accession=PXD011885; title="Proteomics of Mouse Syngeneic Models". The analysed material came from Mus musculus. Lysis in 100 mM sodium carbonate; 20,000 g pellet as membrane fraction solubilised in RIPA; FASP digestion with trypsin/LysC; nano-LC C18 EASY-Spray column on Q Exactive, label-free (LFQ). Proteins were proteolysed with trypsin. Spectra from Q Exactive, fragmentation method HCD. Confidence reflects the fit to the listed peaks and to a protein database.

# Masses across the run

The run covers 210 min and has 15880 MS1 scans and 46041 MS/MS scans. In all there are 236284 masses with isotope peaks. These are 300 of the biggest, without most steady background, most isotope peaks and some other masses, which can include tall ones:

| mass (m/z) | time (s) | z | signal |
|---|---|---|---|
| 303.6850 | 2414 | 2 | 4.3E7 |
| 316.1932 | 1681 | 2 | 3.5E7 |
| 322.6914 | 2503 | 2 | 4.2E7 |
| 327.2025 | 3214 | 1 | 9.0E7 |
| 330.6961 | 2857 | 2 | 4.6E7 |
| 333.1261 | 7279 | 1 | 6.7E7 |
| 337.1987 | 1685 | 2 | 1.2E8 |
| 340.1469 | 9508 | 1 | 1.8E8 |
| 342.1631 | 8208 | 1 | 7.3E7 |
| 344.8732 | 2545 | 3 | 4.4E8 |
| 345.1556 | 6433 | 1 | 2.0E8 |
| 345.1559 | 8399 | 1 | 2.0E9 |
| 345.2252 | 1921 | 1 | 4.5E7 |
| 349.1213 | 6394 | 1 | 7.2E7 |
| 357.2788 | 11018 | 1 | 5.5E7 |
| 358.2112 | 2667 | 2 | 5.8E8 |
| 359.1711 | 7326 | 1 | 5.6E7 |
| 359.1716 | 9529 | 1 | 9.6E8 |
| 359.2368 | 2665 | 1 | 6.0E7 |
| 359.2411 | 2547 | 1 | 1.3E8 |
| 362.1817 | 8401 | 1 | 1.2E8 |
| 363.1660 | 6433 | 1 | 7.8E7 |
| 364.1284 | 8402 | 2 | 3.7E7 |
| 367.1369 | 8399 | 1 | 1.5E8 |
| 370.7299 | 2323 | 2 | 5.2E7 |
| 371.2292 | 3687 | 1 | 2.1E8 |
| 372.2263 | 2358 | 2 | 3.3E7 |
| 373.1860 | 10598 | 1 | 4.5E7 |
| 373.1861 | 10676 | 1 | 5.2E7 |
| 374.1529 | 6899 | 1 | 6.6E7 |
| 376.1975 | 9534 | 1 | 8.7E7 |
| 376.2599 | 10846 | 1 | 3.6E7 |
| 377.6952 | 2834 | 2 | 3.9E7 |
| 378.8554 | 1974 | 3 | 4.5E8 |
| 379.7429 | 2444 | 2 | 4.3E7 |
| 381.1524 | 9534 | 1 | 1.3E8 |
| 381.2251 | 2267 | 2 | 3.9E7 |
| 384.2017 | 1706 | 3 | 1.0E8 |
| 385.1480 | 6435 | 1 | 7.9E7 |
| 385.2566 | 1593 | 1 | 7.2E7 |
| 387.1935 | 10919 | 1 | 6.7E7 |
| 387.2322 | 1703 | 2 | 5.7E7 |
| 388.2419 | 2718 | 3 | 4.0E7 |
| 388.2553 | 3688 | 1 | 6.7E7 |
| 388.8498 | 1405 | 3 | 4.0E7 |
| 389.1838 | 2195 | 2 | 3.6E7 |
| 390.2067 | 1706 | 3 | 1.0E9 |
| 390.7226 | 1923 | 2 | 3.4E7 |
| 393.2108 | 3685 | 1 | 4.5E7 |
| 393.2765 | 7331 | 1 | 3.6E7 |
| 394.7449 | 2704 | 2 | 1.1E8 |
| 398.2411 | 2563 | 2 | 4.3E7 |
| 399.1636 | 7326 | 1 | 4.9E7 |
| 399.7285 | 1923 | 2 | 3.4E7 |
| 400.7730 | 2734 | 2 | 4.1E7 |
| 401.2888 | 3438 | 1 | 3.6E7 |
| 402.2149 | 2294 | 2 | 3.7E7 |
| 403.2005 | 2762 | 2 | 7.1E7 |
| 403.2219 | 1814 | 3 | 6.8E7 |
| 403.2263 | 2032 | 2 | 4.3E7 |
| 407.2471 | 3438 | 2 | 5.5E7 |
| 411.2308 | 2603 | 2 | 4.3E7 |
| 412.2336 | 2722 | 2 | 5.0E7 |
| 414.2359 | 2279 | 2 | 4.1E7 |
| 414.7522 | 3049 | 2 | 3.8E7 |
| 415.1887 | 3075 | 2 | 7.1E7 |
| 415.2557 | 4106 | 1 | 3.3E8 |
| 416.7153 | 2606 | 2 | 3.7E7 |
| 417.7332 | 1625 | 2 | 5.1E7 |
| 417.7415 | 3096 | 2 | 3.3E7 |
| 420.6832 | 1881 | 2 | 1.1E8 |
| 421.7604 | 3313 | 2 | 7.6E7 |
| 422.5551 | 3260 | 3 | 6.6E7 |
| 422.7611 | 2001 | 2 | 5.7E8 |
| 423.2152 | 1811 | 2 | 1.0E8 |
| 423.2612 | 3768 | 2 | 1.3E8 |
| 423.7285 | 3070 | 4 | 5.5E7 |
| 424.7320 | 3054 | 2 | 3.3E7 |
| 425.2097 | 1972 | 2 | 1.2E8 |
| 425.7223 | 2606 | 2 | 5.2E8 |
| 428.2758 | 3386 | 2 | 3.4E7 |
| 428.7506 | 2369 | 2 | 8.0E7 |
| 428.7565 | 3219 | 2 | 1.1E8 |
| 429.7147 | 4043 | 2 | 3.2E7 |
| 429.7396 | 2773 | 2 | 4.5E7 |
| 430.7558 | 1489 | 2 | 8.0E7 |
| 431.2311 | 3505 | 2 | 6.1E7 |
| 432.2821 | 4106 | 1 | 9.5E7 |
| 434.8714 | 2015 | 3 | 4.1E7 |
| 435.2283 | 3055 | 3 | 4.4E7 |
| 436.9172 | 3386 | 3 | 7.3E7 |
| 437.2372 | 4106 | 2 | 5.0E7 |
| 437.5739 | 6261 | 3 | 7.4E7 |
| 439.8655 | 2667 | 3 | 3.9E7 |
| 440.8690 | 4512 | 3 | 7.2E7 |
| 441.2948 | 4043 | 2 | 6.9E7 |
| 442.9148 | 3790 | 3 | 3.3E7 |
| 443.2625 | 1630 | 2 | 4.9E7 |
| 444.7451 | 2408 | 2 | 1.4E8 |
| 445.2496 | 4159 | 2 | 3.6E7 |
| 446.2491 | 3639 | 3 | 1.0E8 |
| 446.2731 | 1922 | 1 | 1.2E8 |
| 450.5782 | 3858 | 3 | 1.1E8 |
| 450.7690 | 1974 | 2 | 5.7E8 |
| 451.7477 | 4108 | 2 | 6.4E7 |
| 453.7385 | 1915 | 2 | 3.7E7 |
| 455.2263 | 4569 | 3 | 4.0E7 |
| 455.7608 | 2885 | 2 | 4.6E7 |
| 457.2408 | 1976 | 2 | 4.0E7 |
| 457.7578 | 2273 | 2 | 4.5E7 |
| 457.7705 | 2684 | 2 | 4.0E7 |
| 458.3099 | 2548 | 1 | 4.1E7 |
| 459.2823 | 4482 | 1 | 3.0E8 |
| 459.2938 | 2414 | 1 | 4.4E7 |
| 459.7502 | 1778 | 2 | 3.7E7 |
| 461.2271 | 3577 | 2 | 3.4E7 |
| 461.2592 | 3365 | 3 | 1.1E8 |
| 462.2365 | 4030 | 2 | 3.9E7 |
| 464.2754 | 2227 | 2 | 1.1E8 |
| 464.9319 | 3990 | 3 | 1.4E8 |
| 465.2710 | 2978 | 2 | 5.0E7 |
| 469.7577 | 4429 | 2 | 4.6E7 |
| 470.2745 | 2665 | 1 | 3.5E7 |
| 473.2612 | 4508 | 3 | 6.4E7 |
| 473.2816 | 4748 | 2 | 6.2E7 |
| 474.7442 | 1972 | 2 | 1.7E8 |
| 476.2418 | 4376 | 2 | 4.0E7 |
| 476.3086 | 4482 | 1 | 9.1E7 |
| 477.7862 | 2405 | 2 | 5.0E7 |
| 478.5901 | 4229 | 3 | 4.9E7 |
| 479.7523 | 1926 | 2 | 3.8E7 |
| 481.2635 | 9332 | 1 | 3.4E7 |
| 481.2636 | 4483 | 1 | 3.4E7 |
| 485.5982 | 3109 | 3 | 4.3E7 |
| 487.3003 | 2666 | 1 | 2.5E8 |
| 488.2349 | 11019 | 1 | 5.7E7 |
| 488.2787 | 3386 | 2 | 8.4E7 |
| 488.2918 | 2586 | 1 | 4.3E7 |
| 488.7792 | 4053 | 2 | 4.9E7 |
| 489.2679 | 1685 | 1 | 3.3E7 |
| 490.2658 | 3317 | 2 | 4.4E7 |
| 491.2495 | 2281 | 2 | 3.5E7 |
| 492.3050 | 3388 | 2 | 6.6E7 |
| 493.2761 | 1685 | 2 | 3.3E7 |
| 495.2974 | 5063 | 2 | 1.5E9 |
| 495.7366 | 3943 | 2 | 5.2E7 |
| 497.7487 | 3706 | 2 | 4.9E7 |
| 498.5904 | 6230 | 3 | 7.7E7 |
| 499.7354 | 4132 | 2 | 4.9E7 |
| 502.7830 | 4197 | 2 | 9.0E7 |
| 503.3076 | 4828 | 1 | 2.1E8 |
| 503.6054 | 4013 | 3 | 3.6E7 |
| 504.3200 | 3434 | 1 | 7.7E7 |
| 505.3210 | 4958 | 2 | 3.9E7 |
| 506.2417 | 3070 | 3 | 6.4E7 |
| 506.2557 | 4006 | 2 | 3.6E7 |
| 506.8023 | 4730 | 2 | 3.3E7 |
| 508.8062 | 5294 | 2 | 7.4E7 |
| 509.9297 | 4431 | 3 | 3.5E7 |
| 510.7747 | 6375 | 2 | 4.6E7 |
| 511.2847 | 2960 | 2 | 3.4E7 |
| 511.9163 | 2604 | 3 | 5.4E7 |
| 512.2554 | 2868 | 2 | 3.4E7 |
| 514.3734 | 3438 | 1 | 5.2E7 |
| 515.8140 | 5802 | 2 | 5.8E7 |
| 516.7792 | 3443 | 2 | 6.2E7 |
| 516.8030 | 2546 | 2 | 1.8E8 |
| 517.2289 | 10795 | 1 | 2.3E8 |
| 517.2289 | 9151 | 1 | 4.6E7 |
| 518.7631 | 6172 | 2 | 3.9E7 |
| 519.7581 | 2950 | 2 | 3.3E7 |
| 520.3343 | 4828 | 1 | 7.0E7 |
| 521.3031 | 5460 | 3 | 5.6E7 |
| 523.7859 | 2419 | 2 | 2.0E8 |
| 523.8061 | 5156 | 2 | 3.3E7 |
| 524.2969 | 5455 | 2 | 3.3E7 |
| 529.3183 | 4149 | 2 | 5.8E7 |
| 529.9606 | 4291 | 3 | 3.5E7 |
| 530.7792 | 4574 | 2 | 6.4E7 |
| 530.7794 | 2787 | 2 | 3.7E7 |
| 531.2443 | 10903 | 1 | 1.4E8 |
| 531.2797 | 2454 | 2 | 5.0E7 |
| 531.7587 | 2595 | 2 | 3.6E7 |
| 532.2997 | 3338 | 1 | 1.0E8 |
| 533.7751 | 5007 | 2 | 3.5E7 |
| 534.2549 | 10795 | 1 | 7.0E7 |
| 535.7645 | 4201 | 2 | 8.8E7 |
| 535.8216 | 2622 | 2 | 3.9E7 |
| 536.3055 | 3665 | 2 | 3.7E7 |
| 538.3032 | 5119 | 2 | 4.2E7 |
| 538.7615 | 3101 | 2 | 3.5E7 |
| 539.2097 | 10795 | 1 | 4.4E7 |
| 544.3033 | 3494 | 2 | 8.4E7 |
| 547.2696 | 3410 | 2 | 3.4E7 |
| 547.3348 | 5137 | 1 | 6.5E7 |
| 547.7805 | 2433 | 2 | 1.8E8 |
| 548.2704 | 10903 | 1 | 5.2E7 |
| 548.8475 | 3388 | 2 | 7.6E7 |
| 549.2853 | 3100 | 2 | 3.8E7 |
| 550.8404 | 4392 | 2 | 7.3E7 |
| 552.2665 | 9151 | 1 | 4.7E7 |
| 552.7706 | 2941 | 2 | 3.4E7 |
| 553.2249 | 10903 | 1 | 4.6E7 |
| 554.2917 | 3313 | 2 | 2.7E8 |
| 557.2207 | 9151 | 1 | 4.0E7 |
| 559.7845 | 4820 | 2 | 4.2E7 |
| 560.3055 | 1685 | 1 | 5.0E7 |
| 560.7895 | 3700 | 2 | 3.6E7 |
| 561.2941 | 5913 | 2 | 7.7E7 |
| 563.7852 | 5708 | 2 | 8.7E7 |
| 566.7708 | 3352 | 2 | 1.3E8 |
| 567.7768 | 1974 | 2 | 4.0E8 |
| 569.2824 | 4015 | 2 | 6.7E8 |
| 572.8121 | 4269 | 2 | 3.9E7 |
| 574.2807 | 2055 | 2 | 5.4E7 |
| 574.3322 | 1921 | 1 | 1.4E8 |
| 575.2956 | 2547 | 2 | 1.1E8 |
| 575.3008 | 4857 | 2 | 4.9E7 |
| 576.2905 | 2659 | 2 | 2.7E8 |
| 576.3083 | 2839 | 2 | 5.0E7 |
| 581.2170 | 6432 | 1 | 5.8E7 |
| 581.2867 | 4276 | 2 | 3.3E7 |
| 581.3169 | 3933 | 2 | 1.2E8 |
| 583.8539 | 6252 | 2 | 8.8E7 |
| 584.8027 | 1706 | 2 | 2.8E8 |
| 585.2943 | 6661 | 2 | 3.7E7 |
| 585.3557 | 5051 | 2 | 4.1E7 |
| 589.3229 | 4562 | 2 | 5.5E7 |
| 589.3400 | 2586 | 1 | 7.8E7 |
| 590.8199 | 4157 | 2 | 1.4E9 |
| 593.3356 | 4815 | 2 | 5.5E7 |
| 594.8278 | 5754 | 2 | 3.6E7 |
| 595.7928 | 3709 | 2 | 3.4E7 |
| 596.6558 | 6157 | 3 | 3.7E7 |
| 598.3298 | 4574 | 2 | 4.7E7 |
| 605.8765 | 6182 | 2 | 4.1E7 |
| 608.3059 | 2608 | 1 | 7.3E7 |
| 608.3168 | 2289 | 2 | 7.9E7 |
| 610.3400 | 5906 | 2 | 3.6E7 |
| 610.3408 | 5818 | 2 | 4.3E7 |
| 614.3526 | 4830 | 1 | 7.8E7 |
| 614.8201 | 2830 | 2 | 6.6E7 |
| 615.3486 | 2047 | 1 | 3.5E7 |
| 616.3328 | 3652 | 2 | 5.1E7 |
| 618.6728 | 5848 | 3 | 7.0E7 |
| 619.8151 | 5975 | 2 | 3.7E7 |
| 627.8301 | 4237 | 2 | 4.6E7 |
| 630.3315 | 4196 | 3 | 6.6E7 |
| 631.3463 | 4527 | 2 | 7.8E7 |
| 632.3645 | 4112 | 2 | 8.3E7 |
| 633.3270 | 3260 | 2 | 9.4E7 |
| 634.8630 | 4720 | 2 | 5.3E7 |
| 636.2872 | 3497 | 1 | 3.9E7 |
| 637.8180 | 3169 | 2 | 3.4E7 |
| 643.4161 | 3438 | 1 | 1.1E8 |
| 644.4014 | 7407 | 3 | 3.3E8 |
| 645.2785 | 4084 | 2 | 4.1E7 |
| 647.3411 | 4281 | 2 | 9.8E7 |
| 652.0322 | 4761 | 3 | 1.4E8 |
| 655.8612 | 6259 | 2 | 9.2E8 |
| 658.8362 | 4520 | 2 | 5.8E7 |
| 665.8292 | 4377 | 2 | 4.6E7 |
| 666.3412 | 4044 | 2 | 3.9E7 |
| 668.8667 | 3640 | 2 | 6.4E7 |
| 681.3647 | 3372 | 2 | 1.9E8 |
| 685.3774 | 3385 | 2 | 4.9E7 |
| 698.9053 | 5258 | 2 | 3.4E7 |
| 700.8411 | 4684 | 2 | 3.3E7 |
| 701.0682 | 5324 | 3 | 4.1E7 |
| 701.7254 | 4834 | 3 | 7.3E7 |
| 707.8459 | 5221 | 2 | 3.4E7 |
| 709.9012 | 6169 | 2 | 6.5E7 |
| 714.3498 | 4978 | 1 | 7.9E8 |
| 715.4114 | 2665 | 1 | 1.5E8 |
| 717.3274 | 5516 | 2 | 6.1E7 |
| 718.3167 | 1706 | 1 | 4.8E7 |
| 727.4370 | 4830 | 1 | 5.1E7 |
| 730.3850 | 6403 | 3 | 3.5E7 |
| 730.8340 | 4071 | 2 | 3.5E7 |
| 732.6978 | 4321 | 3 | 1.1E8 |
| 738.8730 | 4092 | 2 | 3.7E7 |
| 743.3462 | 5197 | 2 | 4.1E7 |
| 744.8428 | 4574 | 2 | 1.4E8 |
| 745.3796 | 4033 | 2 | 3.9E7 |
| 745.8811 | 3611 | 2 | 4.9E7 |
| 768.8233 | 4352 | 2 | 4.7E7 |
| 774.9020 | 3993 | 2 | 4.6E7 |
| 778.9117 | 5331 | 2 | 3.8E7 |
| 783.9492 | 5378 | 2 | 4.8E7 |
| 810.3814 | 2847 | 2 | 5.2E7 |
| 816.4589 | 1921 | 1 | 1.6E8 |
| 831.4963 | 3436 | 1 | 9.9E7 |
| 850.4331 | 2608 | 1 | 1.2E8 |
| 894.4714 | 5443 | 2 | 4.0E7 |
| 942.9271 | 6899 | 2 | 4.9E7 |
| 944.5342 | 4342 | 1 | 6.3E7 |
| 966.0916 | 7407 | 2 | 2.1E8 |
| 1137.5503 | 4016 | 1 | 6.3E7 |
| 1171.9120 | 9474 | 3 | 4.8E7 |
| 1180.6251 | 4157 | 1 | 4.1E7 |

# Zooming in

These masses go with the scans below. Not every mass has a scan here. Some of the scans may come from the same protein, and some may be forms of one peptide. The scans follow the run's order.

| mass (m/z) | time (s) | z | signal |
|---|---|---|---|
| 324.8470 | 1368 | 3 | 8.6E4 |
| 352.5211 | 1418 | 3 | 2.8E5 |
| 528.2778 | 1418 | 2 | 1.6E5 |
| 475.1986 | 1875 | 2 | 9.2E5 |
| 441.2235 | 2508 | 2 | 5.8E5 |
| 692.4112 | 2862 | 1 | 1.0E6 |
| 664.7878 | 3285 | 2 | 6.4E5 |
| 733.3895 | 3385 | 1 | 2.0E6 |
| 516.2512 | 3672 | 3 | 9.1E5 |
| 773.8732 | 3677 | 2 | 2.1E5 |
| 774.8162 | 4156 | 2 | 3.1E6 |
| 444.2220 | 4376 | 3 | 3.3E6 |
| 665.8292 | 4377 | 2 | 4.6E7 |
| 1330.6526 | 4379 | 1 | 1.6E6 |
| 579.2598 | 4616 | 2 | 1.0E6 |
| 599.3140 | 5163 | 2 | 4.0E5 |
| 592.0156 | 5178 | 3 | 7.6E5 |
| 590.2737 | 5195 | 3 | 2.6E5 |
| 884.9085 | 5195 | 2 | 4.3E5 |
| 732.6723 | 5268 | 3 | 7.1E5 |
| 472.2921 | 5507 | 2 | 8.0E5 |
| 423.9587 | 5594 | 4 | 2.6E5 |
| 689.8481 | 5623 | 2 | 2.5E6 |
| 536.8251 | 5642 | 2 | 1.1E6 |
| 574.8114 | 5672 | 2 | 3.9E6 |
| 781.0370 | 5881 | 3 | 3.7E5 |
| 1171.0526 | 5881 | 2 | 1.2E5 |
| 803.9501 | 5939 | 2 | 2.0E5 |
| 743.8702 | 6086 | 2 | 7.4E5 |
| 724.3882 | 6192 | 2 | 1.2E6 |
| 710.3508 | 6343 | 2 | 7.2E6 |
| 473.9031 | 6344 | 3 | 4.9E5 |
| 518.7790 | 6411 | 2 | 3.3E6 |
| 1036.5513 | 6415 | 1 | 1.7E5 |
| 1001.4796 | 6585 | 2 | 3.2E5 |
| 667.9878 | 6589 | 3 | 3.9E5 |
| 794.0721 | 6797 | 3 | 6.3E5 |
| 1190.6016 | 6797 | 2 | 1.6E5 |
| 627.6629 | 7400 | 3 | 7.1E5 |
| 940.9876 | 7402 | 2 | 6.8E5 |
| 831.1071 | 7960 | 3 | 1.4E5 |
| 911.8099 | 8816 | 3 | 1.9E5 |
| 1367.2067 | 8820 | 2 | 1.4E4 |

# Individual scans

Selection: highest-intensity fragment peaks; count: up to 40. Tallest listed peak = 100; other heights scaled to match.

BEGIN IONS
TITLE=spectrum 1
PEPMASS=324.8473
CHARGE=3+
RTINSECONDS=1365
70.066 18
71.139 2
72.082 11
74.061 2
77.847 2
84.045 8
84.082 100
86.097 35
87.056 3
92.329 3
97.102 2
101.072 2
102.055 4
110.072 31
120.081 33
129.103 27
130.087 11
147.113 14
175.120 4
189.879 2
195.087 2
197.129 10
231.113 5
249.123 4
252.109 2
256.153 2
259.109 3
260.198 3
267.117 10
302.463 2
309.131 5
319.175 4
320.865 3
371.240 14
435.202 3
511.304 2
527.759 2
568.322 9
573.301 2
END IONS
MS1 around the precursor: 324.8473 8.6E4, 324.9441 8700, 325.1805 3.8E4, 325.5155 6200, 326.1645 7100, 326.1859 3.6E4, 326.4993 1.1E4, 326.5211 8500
Match: KEFGGGHIK
ID confidence: 95%
Lower-ranked matches: n/a
Protein: Twinfilin-1 (Twf1, Q91YR1) (or a close relative)
Fragment annotation: K-NH3 immonium 84.082, L/I immonium 86.097, F immonium 120.081, H immonium 110.072, y1-H2O 129.103, y1 147.113, y1-NH3 130.087, y6 568.322, E-H2O immonium 84.045, internal GGGH 309.131, prec-NH3+++ 319.175, E immonium 102.055, y2 260.198, y5 511.304, internal GGH 252.109, y5++ 256.153, y1++ 74.061

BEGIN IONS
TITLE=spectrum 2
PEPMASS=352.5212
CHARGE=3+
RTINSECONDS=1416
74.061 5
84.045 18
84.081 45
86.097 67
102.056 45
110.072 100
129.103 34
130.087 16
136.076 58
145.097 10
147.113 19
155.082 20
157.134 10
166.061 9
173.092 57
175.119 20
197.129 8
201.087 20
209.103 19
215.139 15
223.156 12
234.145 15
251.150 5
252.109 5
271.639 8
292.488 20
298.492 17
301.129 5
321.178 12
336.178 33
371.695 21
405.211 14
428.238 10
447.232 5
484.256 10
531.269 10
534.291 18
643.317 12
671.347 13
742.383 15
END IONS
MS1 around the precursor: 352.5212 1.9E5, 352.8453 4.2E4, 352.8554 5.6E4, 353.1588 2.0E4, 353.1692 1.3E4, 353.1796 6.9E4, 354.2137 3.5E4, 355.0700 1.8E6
Match: AEIAHNVSSK
ID confidence: 99%
Lower-ranked matches: n/a
Protein: Large ribosomal subunit protein eL32 (Rpl32, P62911) (or a close relative)
Fragment annotation: H immonium 110.072, L/I immonium 86.097, a2 173.092, E immonium 102.056, K-NH3 immonium 84.081, y1-H2O 129.103, y6++ 336.178, y7++ 371.695, b2 201.087, internal AH 209.103, y1 147.113, E-H2O immonium 84.045, y5 534.291, y1-NH3 130.087, y2 234.145, y7 742.383, y6 671.347, y3 321.178, y8++ 428.238, internal HN 252.109, y1++ 74.061

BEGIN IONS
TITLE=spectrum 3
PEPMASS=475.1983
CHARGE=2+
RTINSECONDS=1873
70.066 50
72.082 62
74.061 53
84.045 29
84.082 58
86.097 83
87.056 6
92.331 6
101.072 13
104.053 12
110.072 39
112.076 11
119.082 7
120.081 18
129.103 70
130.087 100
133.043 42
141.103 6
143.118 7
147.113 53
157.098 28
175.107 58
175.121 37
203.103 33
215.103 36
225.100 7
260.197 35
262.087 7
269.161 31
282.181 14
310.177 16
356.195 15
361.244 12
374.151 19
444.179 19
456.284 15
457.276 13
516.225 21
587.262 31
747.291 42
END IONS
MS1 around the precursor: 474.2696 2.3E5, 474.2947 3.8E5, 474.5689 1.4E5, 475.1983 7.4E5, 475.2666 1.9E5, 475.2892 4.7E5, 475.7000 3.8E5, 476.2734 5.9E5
Match: TTC[Carbamidomethyl]AC[Carbamidomethyl]SHL
ID confidence: 99%
Lower-ranked matches: n/a
Protein: Adhesion G protein-coupled receptor L2 (Adgrl2, Q8JZZ7) (or a close relative)
Fragment annotation: L/I immonium 86.097, a2 175.107, a1 74.061, y6 747.291, C(cam) immonium 133.043, H immonium 110.072, b2 203.103, y2 269.161, y5 587.262, y4 516.225, y6++ 374.151, y3 356.195

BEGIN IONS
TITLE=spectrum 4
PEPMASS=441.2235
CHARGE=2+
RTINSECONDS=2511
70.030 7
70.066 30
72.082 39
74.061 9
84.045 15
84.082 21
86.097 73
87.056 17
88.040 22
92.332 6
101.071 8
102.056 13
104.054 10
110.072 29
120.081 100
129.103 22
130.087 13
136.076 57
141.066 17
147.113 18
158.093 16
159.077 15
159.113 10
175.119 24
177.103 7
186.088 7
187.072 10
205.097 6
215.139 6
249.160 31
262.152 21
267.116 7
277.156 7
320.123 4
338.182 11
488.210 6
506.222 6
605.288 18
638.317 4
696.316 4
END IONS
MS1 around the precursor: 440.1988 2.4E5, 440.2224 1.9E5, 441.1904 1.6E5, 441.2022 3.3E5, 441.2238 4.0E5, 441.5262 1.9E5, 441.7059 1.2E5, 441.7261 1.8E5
Match: YLVEDSR
ID confidence: 98%
Lower-ranked matches: n/a
Protein: GDP-Man:Man(3)GlcNAc(2)-PP-Dol alpha-1,2-mannosyltransferase (Alg11, Q3TZM9)
Fragment annotation: L/I immonium 86.097, Y immonium 136.076, V immonium 72.082, a2 249.160, y1 175.119, D immonium 88.040, y2 262.152, y5 605.288, y1-NH3 158.093, E-H2O immonium 84.045, E immonium 102.056, b2 277.156, y4 506.222, y4-H2O 488.210

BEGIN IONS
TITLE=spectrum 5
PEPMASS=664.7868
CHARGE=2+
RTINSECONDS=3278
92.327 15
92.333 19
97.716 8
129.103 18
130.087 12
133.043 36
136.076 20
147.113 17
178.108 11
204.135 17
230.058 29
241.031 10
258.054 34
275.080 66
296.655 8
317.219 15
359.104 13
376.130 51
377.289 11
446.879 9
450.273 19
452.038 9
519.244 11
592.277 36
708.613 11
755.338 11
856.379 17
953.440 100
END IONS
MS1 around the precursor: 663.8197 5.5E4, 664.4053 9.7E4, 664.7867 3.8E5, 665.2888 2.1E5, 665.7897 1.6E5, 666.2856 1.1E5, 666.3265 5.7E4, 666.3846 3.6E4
Match: C[Carbamidomethyl]NTPTYC[Carbamidomethyl]DLGK
ID confidence: 99%
Lower-ranked matches: n/a
Protein: Non-selective voltage-gated ion channel VDAC3 (Vdac3, Q60931)
Fragment annotation: y8 953.440, b2 275.080, b3 376.130, y5 592.277, a1 133.043, b2-NH3 258.054, Y immonium 136.076, y1-H2O 129.103, y2 204.135, y1 147.113, y3 317.219, b3-NH3 359.104, y1-NH3 130.087, y6 755.338

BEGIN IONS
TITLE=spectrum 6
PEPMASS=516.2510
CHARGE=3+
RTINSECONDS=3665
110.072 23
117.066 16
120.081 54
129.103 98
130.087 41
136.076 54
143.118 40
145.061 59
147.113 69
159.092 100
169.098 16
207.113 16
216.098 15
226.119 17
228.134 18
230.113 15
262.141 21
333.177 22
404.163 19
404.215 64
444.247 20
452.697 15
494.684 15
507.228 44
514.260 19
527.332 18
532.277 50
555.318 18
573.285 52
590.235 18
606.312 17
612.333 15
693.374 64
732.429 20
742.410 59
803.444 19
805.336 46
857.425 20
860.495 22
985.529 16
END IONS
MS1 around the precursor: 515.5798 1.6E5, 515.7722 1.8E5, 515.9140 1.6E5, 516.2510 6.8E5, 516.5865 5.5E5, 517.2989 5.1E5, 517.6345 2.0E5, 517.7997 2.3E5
Match: SGAWC[Carbamidomethyl]KDPLQAADK
ID confidence: 99%
Lower-ranked matches: n/a
Protein: Adhesion G protein-coupled receptor L2 (Adgrl2, Q8JZZ7)
Fragment annotation: W immonium 159.092, y1-H2O 129.103, y1 147.113, y4 404.215, b2 145.061, y7 742.410, y10++ 573.285, y5 532.277, b7 805.336, y1-NH3 130.087, y3 333.177, y2 262.141, y5-H2O 514.260, internal C[Carbamidomethyl]KD 404.163, y9 985.529, a2 117.066, b3 216.098

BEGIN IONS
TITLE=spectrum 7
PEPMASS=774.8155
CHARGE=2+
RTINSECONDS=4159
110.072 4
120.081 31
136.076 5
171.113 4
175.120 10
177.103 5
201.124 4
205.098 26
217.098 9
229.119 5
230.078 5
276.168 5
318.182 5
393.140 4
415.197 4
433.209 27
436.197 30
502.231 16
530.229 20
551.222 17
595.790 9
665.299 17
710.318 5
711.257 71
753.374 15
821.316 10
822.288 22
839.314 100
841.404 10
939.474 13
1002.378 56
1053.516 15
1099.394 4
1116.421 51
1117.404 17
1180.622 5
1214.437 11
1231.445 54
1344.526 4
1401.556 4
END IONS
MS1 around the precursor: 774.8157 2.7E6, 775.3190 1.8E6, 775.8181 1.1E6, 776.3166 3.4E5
Match: FGLDNYQC[Carbamidomethyl]DC[Carbamidomethyl]TR
ID confidence: 99%
Lower-ranked matches: n/a
Protein: Prostaglandin G/H synthase 1 (Ptgs1, P22437)
Fragment annotation: y6 839.314, y5 711.257, y7 1002.378, y9 1231.445, y8 1116.421, F immonium 120.081, y3 436.197, b4 433.209, b2 205.098, y6-NH3 822.288, b5-NH3 530.229, y4 551.222, y1 175.120, Y immonium 136.076, internal DN 230.078, b3 318.182, a2 177.103, b6 710.318, y2 276.168, internal LD 229.119, internal GL 171.113, b4-H2O 415.197, internal DNY 393.140, internal LD-CO 201.124, y10 1344.526, y11 1401.556, y8-NH3 1099.394

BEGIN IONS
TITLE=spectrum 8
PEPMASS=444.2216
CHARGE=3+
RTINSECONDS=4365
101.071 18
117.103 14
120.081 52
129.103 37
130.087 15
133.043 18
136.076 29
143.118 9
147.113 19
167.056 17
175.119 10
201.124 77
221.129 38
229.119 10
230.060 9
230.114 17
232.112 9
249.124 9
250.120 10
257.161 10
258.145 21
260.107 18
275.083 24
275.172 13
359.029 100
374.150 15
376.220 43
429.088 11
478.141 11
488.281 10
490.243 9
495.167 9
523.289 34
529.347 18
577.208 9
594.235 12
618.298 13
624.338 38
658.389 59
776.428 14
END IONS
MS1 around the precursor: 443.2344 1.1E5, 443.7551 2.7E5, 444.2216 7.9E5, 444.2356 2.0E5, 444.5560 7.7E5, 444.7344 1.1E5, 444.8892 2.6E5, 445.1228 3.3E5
Match: VC[Carbamidomethyl]NYGLTFTQK
ID confidence: 99%
Lower-ranked matches: n/a
Protein: Non-selective voltage-gated ion channel VDAC3 (Vdac3, Q60931)
Fragment annotation: F immonium 120.081, y3 376.220, y5 624.338, y1-H2O 129.103, y4 523.289, Y immonium 136.076, y2-NH3 258.145, y1 147.113, Q immonium 101.071, b2 260.107, C(cam) immonium 133.043, y1-NH3 130.087, b3 374.150, y7-H2O 776.428, y2 275.172, b5 594.235, y2-H2O 257.161, b5-NH3 577.208, internal C[Carbamidomethyl]NYG 495.167, a2 232.112

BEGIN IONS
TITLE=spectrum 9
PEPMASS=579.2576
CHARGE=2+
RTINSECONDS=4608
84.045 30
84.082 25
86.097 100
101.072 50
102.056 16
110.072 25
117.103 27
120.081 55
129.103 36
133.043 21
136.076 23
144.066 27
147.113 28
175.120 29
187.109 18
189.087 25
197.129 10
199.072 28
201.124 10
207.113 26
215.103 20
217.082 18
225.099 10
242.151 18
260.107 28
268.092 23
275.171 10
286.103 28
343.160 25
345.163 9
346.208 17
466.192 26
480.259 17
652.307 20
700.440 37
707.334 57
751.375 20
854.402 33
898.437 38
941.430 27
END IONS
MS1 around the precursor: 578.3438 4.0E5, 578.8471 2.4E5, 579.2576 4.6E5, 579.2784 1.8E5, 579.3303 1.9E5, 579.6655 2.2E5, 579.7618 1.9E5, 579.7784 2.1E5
Match: DTSFQIC[Carbamidomethyl]MR
ID confidence: 98%
Lower-ranked matches: n/a
Protein: ELMO domain-containing protein 2 (Elmod2, Q8BGF6)
Fragment annotation: L/I immonium 86.097, y5 707.334, F immonium 120.081, Q immonium 101.072, y6 854.402, Q-NH3 immonium 84.045, y1 175.120, b3-H2O 286.103, b2-H2O 199.072, y7 941.430, y3 466.192, a2 189.087, C(cam) immonium 133.043, b2 217.082

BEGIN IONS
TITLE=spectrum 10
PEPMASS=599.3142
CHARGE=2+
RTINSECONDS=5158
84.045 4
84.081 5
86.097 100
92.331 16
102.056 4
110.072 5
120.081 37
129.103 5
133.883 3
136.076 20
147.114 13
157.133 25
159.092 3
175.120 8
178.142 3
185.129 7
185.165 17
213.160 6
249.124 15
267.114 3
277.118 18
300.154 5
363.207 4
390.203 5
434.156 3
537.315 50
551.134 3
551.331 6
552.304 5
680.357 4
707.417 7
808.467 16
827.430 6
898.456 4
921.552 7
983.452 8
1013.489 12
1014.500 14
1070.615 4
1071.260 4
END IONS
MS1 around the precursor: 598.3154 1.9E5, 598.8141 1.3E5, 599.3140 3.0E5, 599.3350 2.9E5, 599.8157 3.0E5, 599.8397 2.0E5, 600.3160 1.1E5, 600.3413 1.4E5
Match: LADAFQYIEK
ID confidence: 99%
Lower-ranked matches: n/a
Protein: Phospholipid-transporting ATPase IF (Atp11b, Q6DFW5)
Fragment annotation: L/I immonium 86.097, F immonium 120.081, a2 157.133, Y immonium 136.076, y8 iso1 1014.500, y1 147.114, y8 1013.489, b2 185.129, y6 827.430, K-NH3 immonium 84.081, b3 300.154, y4 552.304, y1-H2O 129.103, E-H2O immonium 84.045, E immonium 102.056, y5 680.357, y7 898.456

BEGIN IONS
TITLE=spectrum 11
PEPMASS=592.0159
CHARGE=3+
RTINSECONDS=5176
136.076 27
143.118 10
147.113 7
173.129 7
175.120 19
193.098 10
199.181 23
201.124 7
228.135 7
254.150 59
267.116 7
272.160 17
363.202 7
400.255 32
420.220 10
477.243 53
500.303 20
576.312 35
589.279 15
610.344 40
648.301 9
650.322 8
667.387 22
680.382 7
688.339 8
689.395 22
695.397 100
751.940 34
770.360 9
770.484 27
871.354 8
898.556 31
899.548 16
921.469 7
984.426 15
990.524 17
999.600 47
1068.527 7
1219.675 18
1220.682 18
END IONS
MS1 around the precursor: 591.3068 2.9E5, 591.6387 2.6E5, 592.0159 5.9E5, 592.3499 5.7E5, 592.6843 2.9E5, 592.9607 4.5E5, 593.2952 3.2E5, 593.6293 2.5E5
Match: ASLIGLGYTQTLRPGVK
ID confidence: 99%
Lower-ranked matches: n/a
Protein: Non-selective voltage-gated ion channel VDAC3 (Vdac3, Q60931)
Fragment annotation: y13++ 695.397, b3-H2O 254.150, y9 999.600, y11++ 610.344, y14++ 751.940, y4 400.255, y8 898.556, y7 770.484, Y immonium 136.076, y9++ 500.303, y11 iso1 1220.682, y11 1219.675, b3 272.160, internal SL 201.124, internal GLG 228.135, y1 147.113, internal SL-CO 173.129

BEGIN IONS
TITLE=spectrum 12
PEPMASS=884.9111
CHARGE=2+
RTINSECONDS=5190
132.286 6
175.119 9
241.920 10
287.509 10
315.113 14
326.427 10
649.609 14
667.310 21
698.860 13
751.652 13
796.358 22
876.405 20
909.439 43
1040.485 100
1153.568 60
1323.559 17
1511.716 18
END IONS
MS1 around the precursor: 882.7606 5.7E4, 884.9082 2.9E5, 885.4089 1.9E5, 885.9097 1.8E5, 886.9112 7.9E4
Match: C[Carbamidomethyl]PGSDVIMIESANYGR
ID confidence: 99%
Lower-ranked matches: n/a
Protein: Adhesion G protein-coupled receptor L2 (Adgrl2, Q8JZZ7)
Fragment annotation: y9 1040.485, y10 1153.568, y8 909.439, y7 796.358, y6 667.310, y14 1511.716, b3 315.113, y1 175.119

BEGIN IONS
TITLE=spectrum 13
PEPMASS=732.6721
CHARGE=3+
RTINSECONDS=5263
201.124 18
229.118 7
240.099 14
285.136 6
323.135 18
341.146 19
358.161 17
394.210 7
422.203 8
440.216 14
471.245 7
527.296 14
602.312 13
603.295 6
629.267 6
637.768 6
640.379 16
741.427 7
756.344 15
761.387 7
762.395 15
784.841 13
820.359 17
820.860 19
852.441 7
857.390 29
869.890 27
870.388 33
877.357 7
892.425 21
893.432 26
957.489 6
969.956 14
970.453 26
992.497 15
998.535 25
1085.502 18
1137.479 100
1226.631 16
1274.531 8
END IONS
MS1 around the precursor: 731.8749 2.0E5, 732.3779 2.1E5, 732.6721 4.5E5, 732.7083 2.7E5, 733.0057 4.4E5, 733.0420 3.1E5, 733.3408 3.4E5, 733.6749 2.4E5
Match: EQTVVAFFHPYC[Carbamidomethyl]NAGGGGER
ID confidence: 90%
Lower-ranked matches: n/a
Protein: GDP-Man:Man(3)GlcNAc(2)-PP-Dol alpha-1,2-mannosyltransferase (Alg11, Q3TZM9)
Fragment annotation: y11 1137.479, y16++ iso1 870.388, y16++ 869.890, y18++ iso1 970.453, b3-H2O 341.146, y15++ iso1 820.860, y15++ 820.359, y18++ 969.956, b4-H2O 440.216, b2-H2O 240.099, y14++ 784.841, y12 1274.531, y9 877.357, y12++ 637.768, y7 603.295, y12-NH3++ 629.267

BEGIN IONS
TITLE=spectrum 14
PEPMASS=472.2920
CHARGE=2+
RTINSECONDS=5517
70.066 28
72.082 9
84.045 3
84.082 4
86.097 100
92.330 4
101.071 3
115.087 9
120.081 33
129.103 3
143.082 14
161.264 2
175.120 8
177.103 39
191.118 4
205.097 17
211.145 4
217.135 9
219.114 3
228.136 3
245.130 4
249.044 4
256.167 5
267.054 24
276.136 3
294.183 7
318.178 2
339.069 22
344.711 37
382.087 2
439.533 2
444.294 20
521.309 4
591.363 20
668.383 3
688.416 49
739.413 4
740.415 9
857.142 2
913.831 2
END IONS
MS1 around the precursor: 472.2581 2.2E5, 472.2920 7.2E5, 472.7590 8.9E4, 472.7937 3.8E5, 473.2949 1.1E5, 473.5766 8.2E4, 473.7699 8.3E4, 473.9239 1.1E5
Match: AALPFGLVR
ID confidence: 99%
Lower-ranked matches: n/a
Protein: Adhesion G protein-coupled receptor L2 (Adgrl2, Q8JZZ7)
Fragment annotation: L/I immonium 86.097, y6 688.416, y6++ 344.711, F immonium 120.081, P immonium 70.066, y5 591.363, y4 444.294, b2 143.082, a2 115.087, internal PF-CO 217.135, V immonium 72.082, y1 175.120, b3 256.167, internal PF 245.130, internal LP 211.145
Probable second peptide in the scan: GFAFVQFK [z=2] - b2 205.097, b3 276.136, y2 294.183, y4 521.309, y5 668.383, y6 739.413

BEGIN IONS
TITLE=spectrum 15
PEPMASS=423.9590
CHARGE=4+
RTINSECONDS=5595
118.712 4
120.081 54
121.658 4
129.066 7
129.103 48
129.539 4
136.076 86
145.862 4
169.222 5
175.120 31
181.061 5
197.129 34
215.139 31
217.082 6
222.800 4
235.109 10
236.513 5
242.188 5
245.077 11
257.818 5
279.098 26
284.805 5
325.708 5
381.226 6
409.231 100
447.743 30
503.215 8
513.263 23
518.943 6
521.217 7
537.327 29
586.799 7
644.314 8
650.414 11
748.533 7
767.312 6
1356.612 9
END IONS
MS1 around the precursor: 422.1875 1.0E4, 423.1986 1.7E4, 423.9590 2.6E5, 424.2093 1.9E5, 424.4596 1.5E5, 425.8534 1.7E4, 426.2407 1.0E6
Match: EIYDFMDELKPHR
ID confidence: 99%
Lower-ranked matches: n/a
Protein: Phosphatidylserine synthase 2 (Ptdss2, Q9Z1X2)
Fragment annotation: y3 409.231, Y immonium 136.076, F immonium 120.081, y1 175.120, a2 215.139, y7++ 447.743, y4 537.327, internal YD 279.098, y8++ 513.263, internal DE 245.077, y5 650.414, b4-H2O 503.215, y10++ 644.314, y9++ 586.799, internal DE-CO 217.082, y6-H2O++ 381.226, y5++ 325.708, internal LK 242.188

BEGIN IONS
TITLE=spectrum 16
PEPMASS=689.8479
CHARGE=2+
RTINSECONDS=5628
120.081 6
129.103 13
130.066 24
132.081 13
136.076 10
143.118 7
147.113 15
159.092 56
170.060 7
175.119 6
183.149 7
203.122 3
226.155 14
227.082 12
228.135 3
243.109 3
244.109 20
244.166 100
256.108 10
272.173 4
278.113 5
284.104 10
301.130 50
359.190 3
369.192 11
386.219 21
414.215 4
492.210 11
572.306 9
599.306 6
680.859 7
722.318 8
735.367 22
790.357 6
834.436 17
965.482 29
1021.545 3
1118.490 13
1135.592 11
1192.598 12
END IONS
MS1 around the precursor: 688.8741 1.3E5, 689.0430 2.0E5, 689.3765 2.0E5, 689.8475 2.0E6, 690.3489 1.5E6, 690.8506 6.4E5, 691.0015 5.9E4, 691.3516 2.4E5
Match: WGGIMVYNVDPK
ID confidence: 99%
Lower-ranked matches: n/a
Protein: GPI-anchor transamidase component PIGS (Pigs, Q6PD26)
Fragment annotation: y2 244.166, W immonium 159.092, b3 301.130, y8 965.482, y6 735.367, a4 386.219, b2 244.109, y7 834.436, y1 147.113, y2-H2O 226.155, b10-NH3 1118.490, y1-H2O 129.103, y11 1192.598, internal YNVD 492.210, y10 1135.592, Y immonium 136.076, y5 572.306, internal YN 278.113, b4 414.215, internal GGI 228.135, y3 359.190

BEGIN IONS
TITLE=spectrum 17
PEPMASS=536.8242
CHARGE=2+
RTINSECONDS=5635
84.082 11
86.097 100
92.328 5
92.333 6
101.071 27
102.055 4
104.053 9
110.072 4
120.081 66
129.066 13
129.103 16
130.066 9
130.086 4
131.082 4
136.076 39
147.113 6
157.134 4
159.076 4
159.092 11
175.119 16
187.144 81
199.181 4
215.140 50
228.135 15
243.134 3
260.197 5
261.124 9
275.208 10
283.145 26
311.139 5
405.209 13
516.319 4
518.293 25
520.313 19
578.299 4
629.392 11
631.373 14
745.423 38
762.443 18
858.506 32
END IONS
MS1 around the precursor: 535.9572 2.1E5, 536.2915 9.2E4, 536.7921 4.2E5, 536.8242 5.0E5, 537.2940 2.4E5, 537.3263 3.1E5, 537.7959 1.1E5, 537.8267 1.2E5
Match: TLINILTER
ID confidence: 99%
Lower-ranked matches: n/a
Protein: Annexin A3 (Anxa3, O35639)
Fragment annotation: L/I immonium 86.097, a2 187.144, b2 215.140, y6 745.423, y7 858.506, y4 518.293, y1 175.119, internal IN 228.135, y5 631.373, y3 405.209, E immonium 102.055

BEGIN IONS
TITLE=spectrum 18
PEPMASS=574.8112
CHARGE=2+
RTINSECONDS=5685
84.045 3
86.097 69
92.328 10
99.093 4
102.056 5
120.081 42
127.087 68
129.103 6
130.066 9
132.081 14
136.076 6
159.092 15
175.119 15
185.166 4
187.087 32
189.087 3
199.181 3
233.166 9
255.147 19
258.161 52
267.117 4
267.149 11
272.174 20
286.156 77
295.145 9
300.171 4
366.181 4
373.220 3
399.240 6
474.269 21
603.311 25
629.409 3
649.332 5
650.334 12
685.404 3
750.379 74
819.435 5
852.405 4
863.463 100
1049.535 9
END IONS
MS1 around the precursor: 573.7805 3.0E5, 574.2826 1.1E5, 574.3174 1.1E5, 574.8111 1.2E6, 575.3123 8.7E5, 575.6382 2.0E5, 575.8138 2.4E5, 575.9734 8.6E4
Match: VWLFETTPR
ID confidence: 99%
Lower-ranked matches: n/a
Protein: Lysophospholipid acyltransferase 5 (Lpcat3, Q91V01)
Fragment annotation: y7 863.463, b2 286.156, y6 750.379, L/I immonium 86.097, a2 258.161, F immonium 120.081, y5 603.311, y4 474.269, y2 272.174, y2-NH3 255.147, y1 175.119, W immonium 159.092, y8 1049.535, b3 399.240, E immonium 102.056, internal WL 300.171, E-H2O immonium 84.045, y3 373.220

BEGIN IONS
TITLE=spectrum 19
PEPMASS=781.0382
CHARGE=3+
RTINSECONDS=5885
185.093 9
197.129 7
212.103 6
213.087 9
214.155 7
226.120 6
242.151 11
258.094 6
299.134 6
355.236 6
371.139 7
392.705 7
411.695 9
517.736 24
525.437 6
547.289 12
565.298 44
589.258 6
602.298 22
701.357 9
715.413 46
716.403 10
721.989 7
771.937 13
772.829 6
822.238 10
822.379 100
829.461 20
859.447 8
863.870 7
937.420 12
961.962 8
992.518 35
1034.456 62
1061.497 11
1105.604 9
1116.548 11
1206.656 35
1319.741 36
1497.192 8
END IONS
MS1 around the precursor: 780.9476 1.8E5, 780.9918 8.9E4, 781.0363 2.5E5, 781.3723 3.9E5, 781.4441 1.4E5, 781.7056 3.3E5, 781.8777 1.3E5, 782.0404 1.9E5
Match: TQC[Carbamidomethyl]IVVTGSDVFPDPC[Carbamidomethyl]PGTYK
ID confidence: 90%
Lower-ranked matches: n/a
Protein: Adhesion G protein-coupled receptor L2 (Adgrl2, Q8JZZ7)
Fragment annotation: y7 822.379, y9 1034.456, y5 565.298, y9++ 517.736, b5 602.298, y8 937.420, y5-H2O 547.289, b10 1061.497, b6 701.357, y7++ 411.695, b2-NH3 213.087, b8 859.447, b2-H2O 212.103
Probable second peptide in the scan: QLLTLYNPTGTALR [z=2] - b2 242.151, b3 355.236, y7 715.413, y9 992.518, y10 1105.604, y11 1206.656, y12 1319.741

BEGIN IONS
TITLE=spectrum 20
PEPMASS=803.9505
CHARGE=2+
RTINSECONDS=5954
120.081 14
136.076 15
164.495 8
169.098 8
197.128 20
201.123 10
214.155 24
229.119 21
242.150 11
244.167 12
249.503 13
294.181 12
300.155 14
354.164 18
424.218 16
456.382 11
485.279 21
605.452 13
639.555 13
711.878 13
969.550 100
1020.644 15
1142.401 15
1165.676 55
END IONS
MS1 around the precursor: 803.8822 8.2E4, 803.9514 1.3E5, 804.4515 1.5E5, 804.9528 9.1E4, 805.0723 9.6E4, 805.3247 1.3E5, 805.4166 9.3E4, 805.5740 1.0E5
Match: QLEAPVPPVMTSLPK
ID confidence: 90%
Lower-ranked matches: n/a
Protein: Magnesium transporter MRS2 homolog, mitochondrial (Mrs2, Q5NCE8)
Fragment annotation: y9 969.550, y11 1165.676, a2 214.155, y9++ 485.279, internal PV 197.128, b3-NH3 354.164, b4-H2O 424.218, internal PVP 294.181, y2 244.167, b2 242.150, internal SL 201.123, internal AP 169.098

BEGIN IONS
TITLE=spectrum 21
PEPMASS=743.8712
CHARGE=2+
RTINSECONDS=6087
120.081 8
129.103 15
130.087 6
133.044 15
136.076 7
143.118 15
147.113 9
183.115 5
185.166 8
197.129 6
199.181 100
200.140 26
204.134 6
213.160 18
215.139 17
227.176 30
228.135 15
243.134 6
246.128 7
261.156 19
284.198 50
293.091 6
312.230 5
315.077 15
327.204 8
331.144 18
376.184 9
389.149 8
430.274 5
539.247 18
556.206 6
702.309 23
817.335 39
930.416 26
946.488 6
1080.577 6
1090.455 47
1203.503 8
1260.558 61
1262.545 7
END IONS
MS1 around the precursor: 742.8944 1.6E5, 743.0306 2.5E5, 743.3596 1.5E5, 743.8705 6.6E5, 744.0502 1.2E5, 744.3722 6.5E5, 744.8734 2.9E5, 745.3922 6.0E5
Match: LIGLC[Carbamidomethyl]IDYYDGGK
ID confidence: 99%
Lower-ranked matches: n/a
Protein: Lysophospholipid acyltransferase 5 (Lpcat3, Q91V01)
Fragment annotation: a2 199.181, y11 1260.558, b3 284.198, y9 1090.455, y7 817.335, b2 227.176, y8 930.416, y6 702.309, y3 261.156, internal GLC[Carbamidomethyl] 331.144, y5 539.247, C(cam) immonium 133.044, y1-H2O 129.103, y4 376.184, y1 147.113, internal C[Carbamidomethyl]ID 389.149, Y immonium 136.076, y1-NH3 130.087, y2 204.134

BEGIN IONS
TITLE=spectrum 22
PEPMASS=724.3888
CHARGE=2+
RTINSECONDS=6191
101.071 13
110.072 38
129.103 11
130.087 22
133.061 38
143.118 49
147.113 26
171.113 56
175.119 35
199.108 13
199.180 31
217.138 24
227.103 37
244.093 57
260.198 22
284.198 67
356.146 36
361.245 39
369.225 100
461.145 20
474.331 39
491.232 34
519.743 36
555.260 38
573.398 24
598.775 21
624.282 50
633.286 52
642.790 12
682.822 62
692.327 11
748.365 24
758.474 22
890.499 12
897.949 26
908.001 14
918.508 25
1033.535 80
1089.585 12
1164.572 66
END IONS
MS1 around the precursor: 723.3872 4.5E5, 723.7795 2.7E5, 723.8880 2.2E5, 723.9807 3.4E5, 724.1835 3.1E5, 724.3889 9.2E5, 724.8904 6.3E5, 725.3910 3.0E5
Match: GLLMDC[Carbamidomethyl]NAVLTLK
ID confidence: 99%
Lower-ranked matches: n/a
Protein: ELMO domain-containing protein 2 (Elmod2, Q8BGF6)
Fragment annotation: y9 1033.535, b3 284.198, y10 1164.572, b2 171.113, a2 143.118, y3 361.245, y4 474.331, y1 147.113, y8 918.508, y5 573.398, y7 758.474, y2 260.198, y1-NH3 130.087, internal DC[Carbamidomethyl]NA 461.145, y1-H2O 129.103

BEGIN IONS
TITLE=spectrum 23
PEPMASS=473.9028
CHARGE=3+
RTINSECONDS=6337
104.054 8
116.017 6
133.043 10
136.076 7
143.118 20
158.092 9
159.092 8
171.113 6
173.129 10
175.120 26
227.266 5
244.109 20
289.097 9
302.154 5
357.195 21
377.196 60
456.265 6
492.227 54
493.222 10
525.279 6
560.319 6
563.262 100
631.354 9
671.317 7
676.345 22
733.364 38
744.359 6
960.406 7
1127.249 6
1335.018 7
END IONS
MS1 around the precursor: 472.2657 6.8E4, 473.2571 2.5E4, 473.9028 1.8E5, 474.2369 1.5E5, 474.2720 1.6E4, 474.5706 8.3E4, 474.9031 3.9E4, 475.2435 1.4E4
Match: WGLVC[Carbamidomethyl]AGLADMAR
ID confidence: 99%
Lower-ranked matches: n/a
Protein: Mitochondrial pyruvate carrier 2 (Mpc2, Q9D023)
Fragment annotation: y5 563.262, y3 377.196, y4 492.227, y7 733.364, y1 175.120, y6 676.345, b3 357.195, b2 244.109, internal GL-CO 143.118, C(cam) immonium 133.043, internal C[Carbamidomethyl]AG 289.097, y1-NH3 158.092, W immonium 159.092, M immonium 104.054, internal GL 171.113, b4 456.265, b7 744.359

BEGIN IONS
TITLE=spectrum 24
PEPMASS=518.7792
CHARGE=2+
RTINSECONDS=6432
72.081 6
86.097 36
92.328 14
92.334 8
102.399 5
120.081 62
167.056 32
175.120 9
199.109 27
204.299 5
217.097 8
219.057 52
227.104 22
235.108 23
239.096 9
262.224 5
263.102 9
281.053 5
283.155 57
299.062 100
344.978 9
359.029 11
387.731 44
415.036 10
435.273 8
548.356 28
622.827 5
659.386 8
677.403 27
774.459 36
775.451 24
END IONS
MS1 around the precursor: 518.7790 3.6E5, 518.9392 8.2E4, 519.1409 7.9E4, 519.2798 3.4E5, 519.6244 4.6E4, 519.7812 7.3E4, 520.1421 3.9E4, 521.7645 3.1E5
Match: FDPELLFR
ID confidence: 99%
Lower-ranked matches: n/a
Protein: Prostaglandin G/H synthase 1 (Ptgs1, P22437)
Fragment annotation: F immonium 120.081, y6++ 387.731, y6 774.459, L/I immonium 86.097, y4 548.356, internal PE-CO 199.109, y5 677.403, a2 235.108, internal PE 227.104, y1 175.120, b2 263.102, y3 435.273, y5-H2O 659.386

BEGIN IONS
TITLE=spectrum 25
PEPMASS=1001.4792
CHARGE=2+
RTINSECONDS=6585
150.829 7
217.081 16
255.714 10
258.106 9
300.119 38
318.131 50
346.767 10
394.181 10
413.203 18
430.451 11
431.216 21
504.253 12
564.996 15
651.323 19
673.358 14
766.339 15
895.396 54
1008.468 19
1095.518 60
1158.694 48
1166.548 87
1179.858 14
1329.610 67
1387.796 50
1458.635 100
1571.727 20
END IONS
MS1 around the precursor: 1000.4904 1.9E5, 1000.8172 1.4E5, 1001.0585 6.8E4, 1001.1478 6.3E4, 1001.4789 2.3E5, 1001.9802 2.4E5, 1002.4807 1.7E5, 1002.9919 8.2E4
Match: TDTLIEYASLEDFQNSR
ID confidence: 99%
Lower-ranked matches: n/a
Protein: Adhesion G protein-coupled receptor L2 (Adgrl2, Q8JZZ7)
Fragment annotation: y12 1458.635, y10 1166.548, y11 1329.610, y9 1095.518, y7 895.396, b3 318.131, b3-H2O 300.119, b4 431.216, y13 1571.727, y8 1008.468, y5 651.323, b4-H2O 413.203, b2 217.081, y6 766.339, y4 504.253

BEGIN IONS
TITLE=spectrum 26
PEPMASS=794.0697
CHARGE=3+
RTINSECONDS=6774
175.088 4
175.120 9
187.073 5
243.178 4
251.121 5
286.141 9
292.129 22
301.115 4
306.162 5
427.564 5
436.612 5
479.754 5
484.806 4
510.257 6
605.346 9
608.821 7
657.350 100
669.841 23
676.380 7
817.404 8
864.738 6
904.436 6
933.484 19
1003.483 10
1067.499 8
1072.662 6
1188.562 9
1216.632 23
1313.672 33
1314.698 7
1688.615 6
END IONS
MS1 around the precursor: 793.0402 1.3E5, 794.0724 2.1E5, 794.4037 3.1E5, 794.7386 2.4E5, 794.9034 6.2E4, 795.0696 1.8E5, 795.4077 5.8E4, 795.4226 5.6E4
Match: YQVLDGEVYPPSVEQASVLMR
ID confidence: 90%
Lower-ranked matches: n/a
Protein: Prostaglandin G/H synthase 1 (Ptgs1, P22437)
Fragment annotation: y12++ 657.350, y12 1313.672, y11 1216.632, b2 292.129, y8 933.484, internal LDG 286.141, y1 175.120, y5 605.346, b9 1067.499, y11++ 608.821, y6 676.380, b8 904.436, internal PPSVE 510.257, y2 306.162, internal GE 187.073

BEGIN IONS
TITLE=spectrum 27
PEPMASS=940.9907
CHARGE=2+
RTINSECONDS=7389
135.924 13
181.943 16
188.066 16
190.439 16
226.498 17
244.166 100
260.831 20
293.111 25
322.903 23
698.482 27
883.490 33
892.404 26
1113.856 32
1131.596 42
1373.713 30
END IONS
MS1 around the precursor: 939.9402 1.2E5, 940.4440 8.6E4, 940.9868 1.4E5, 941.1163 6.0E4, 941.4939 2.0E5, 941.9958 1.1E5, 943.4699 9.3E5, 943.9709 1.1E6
Match: SSLGYEITFSLLNPDPK
ID confidence: 90%
Lower-ranked matches: n/a
Protein: GPI-anchor transamidase component PIGS (Pigs, Q6PD26)
Fragment annotation: y2 244.166, y10 1131.596, y8 883.490, y12 1373.713, internal YE 293.111

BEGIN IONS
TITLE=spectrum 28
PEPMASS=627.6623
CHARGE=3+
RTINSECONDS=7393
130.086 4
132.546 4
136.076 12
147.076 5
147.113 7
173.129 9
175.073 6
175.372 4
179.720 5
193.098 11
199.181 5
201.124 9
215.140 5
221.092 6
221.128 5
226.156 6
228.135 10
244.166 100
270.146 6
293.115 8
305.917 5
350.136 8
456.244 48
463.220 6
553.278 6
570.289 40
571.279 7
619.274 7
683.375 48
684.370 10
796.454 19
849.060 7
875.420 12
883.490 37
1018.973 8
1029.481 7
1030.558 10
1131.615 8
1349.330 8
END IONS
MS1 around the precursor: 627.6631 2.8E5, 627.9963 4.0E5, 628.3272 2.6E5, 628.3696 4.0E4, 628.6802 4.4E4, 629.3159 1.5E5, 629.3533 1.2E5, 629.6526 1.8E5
The same neutral mass as scan 27, in a different charge state and at about the same time. The peaks in common include that scan's y2, y8 and y10.
Match: SSLGYEITFSLLNPDPK
ID confidence: 99%
Lower-ranked matches: n/a
Protein: GPI-anchor transamidase component PIGS (Pigs, Q6PD26)
Fragment annotation: y2 244.166, y6 683.375, y4 456.244, y5 570.289, y8 883.490, y7 796.454, Y immonium 136.076, internal GY-CO 193.098, internal LN 228.135, y9 1030.558, internal SL-CO 173.129, internal SL 201.124, internal YE 293.115, internal GYE 350.136, y10 1131.615, b6-H2O 619.274, y1 147.113, internal LGYE 463.220, internal GY 221.092, b2 175.073, y2-H2O 226.156, b3-H2O 270.146, a2 147.076, internal IT 215.140, y1-NH3 130.086

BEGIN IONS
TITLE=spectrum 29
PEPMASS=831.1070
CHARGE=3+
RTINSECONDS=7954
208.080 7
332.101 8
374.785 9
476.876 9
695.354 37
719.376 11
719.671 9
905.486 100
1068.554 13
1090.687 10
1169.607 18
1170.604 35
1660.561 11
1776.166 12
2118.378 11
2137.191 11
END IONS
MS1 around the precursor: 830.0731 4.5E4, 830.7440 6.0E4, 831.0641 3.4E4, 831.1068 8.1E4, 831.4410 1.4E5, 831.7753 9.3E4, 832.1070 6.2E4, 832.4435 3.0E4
Match: ELPSQLAGEGQLVTYPLPFEFR
ID confidence: 60%
Lower-ranked matches: something unlisted - 40%
Protein: Magnesium transporter MRS2 homolog, mitochondrial (Mrs2, Q5NCE8), if the peptide is right
Fragment annotation: y7 905.486, y5 695.354, y9 1169.607, y8 1068.554

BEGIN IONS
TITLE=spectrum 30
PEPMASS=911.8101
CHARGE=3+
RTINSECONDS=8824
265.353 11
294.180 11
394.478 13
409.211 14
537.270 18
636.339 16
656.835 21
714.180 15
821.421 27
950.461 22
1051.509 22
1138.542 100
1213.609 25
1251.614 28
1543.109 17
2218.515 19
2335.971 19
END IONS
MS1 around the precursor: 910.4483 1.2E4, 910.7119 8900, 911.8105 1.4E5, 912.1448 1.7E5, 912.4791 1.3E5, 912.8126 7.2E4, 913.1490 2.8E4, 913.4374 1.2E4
Match: VSMPTENIVLEVAVLSTEGQVQDFK
ID confidence: 90%
Lower-ranked matches: n/a
Protein: Adhesion G protein-coupled receptor L2 (Adgrl2, Q8JZZ7)
Fragment annotation: y10 1138.542, y11 1251.614, y7 821.421, b11 1213.609, y9 1051.509, y8 950.461, y4 537.270, y5 636.339, y3 409.211, y2 294.180

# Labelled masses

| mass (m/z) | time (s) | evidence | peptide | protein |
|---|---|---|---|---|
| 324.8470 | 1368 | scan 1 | KEFGGGHIK | Twf1 (or a close relative) |
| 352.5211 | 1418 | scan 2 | AEIAHNVSSK | Rpl32 (or a close relative) |
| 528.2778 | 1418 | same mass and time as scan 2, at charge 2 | AEIAHNVSSK | Rpl32 (or a close relative) |
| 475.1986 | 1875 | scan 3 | TTC[Carbamidomethyl]AC[Carbamidomethyl]SHL | Adgrl2 (or a close relative) |
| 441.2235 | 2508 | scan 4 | YLVEDSR | Alg11 |
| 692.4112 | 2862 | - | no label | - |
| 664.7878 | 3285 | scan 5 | C[Carbamidomethyl]NTPTYC[Carbamidomethyl]DLGK | Vdac3 |
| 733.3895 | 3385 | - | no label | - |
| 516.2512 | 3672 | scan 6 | SGAWC[Carbamidomethyl]KDPLQAADK | Adgrl2 |
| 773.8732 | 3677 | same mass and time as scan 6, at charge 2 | SGAWC[Carbamidomethyl]KDPLQAADK | Adgrl2 |
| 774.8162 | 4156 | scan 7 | FGLDNYQC[Carbamidomethyl]DC[Carbamidomethyl]TR | Ptgs1 |
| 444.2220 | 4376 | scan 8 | VC[Carbamidomethyl]NYGLTFTQK | Vdac3 |
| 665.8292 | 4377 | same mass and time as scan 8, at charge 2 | VC[Carbamidomethyl]NYGLTFTQK | Vdac3 |
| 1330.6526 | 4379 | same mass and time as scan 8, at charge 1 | VC[Carbamidomethyl]NYGLTFTQK | Vdac3 |
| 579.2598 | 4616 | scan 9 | DTSFQIC[Carbamidomethyl]MR | Elmod2 |
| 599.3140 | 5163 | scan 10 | LADAFQYIEK | Atp11b |
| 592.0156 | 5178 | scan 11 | ASLIGLGYTQTLRPGVK | Vdac3 |
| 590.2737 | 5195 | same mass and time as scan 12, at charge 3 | C[Carbamidomethyl]PGSDVIMIESANYGR | Adgrl2 |
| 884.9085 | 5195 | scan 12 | C[Carbamidomethyl]PGSDVIMIESANYGR | Adgrl2 |
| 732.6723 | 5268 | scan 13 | EQTVVAFFHPYC[Carbamidomethyl]NAGGGGER | Alg11 |
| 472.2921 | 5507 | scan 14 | AALPFGLVR | Adgrl2 |
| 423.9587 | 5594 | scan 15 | EIYDFMDELKPHR | Ptdss2 |
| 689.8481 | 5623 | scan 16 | WGGIMVYNVDPK | Pigs |
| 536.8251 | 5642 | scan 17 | TLINILTER | Anxa3 |
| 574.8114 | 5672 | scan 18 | VWLFETTPR | Lpcat3 |
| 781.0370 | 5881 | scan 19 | TQC[Carbamidomethyl]IVVTGSDVFPDPC[Carbamidomethyl]PGTYK | Adgrl2 |
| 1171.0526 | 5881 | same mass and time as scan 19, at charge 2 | TQC[Carbamidomethyl]IVVTGSDVFPDPC[Carbamidomethyl]PGTYK | Adgrl2 |
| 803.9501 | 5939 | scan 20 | QLEAPVPPVMTSLPK | Mrs2 |
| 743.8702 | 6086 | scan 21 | LIGLC[Carbamidomethyl]IDYYDGGK | Lpcat3 |
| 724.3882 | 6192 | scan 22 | GLLMDC[Carbamidomethyl]NAVLTLK | Elmod2 |
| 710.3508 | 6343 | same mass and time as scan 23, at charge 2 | WGLVC[Carbamidomethyl]AGLADMAR | Mpc2 |
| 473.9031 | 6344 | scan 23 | WGLVC[Carbamidomethyl]AGLADMAR | Mpc2 |
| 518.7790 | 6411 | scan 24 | FDPELLFR | Ptgs1 |
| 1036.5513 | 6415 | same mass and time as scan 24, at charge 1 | FDPELLFR | Ptgs1 |
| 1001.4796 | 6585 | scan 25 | TDTLIEYASLEDFQNSR | Adgrl2 |
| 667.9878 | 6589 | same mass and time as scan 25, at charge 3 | TDTLIEYASLEDFQNSR | Adgrl2 |
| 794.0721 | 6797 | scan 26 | YQVLDGEVYPPSVEQASVLMR | Ptgs1 |
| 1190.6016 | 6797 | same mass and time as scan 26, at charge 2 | YQVLDGEVYPPSVEQASVLMR | Ptgs1 |
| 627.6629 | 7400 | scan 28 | SSLGYEITFSLLNPDPK | Pigs |
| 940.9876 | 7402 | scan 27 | SSLGYEITFSLLNPDPK | Pigs |
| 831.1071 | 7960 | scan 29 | ELPSQLAGEGQLVTYPLPFEFR (uncertain) | Mrs2, if the peptide is right |
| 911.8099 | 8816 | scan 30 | VSMPTENIVLEVAVLSTEGQVQDFK | Adgrl2 |
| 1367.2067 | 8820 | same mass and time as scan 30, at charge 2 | VSMPTENIVLEVAVLSTEGQVQDFK | Adgrl2 |

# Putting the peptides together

- Scans 3, 6, 12, 14, 19, 25 and 30: 7 peptides of Adhesion G protein-coupled receptor L2 (Adgrl2, Q8JZZ7). These scans cover residues 29-37, 51-66, 101-121, 160-173, 184-200, 665-689 and 821-828 of its 1487 residues. 1 of the peptides could also come from a close relative.
- Scans 4 and 13: 2 peptides of GDP-Man:Man(3)GlcNAc(2)-PP-Dol alpha-1,2-mannosyltransferase (Alg11, Q3TZM9). These scans cover residues 61-80 and 137-143 of its 492 residues.
- Scans 5, 8 and 11: 3 peptides of Non-selective voltage-gated ion channel VDAC3 (Vdac3, Q60931). These scans cover residues 2-12, 64-74 and 240-256 of its 283 residues.
- Scans 7, 24 and 26: 3 peptides of Prostaglandin G/H synthase 1 (Ptgs1, P22437). These scans cover residues 52-63, 256-276 and 363-370 of its 602 residues.
- Scans 9 and 22: 2 peptides of ELMO domain-containing protein 2 (Elmod2, Q8BGF6). These scans cover residues 88-96 and 280-292 of its 293 residues.
- Scans 16, 27 and 28: 2 peptides of GPI-anchor transamidase component PIGS (Pigs, Q6PD26). These scans cover residues 223-239 and 356-367 of its 555 residues.
- Scans 18 and 21: 2 peptides of Lysophospholipid acyltransferase 5 (Lpcat3, Q91V01). These scans cover residues 152-164 and 321-329 of its 487 residues.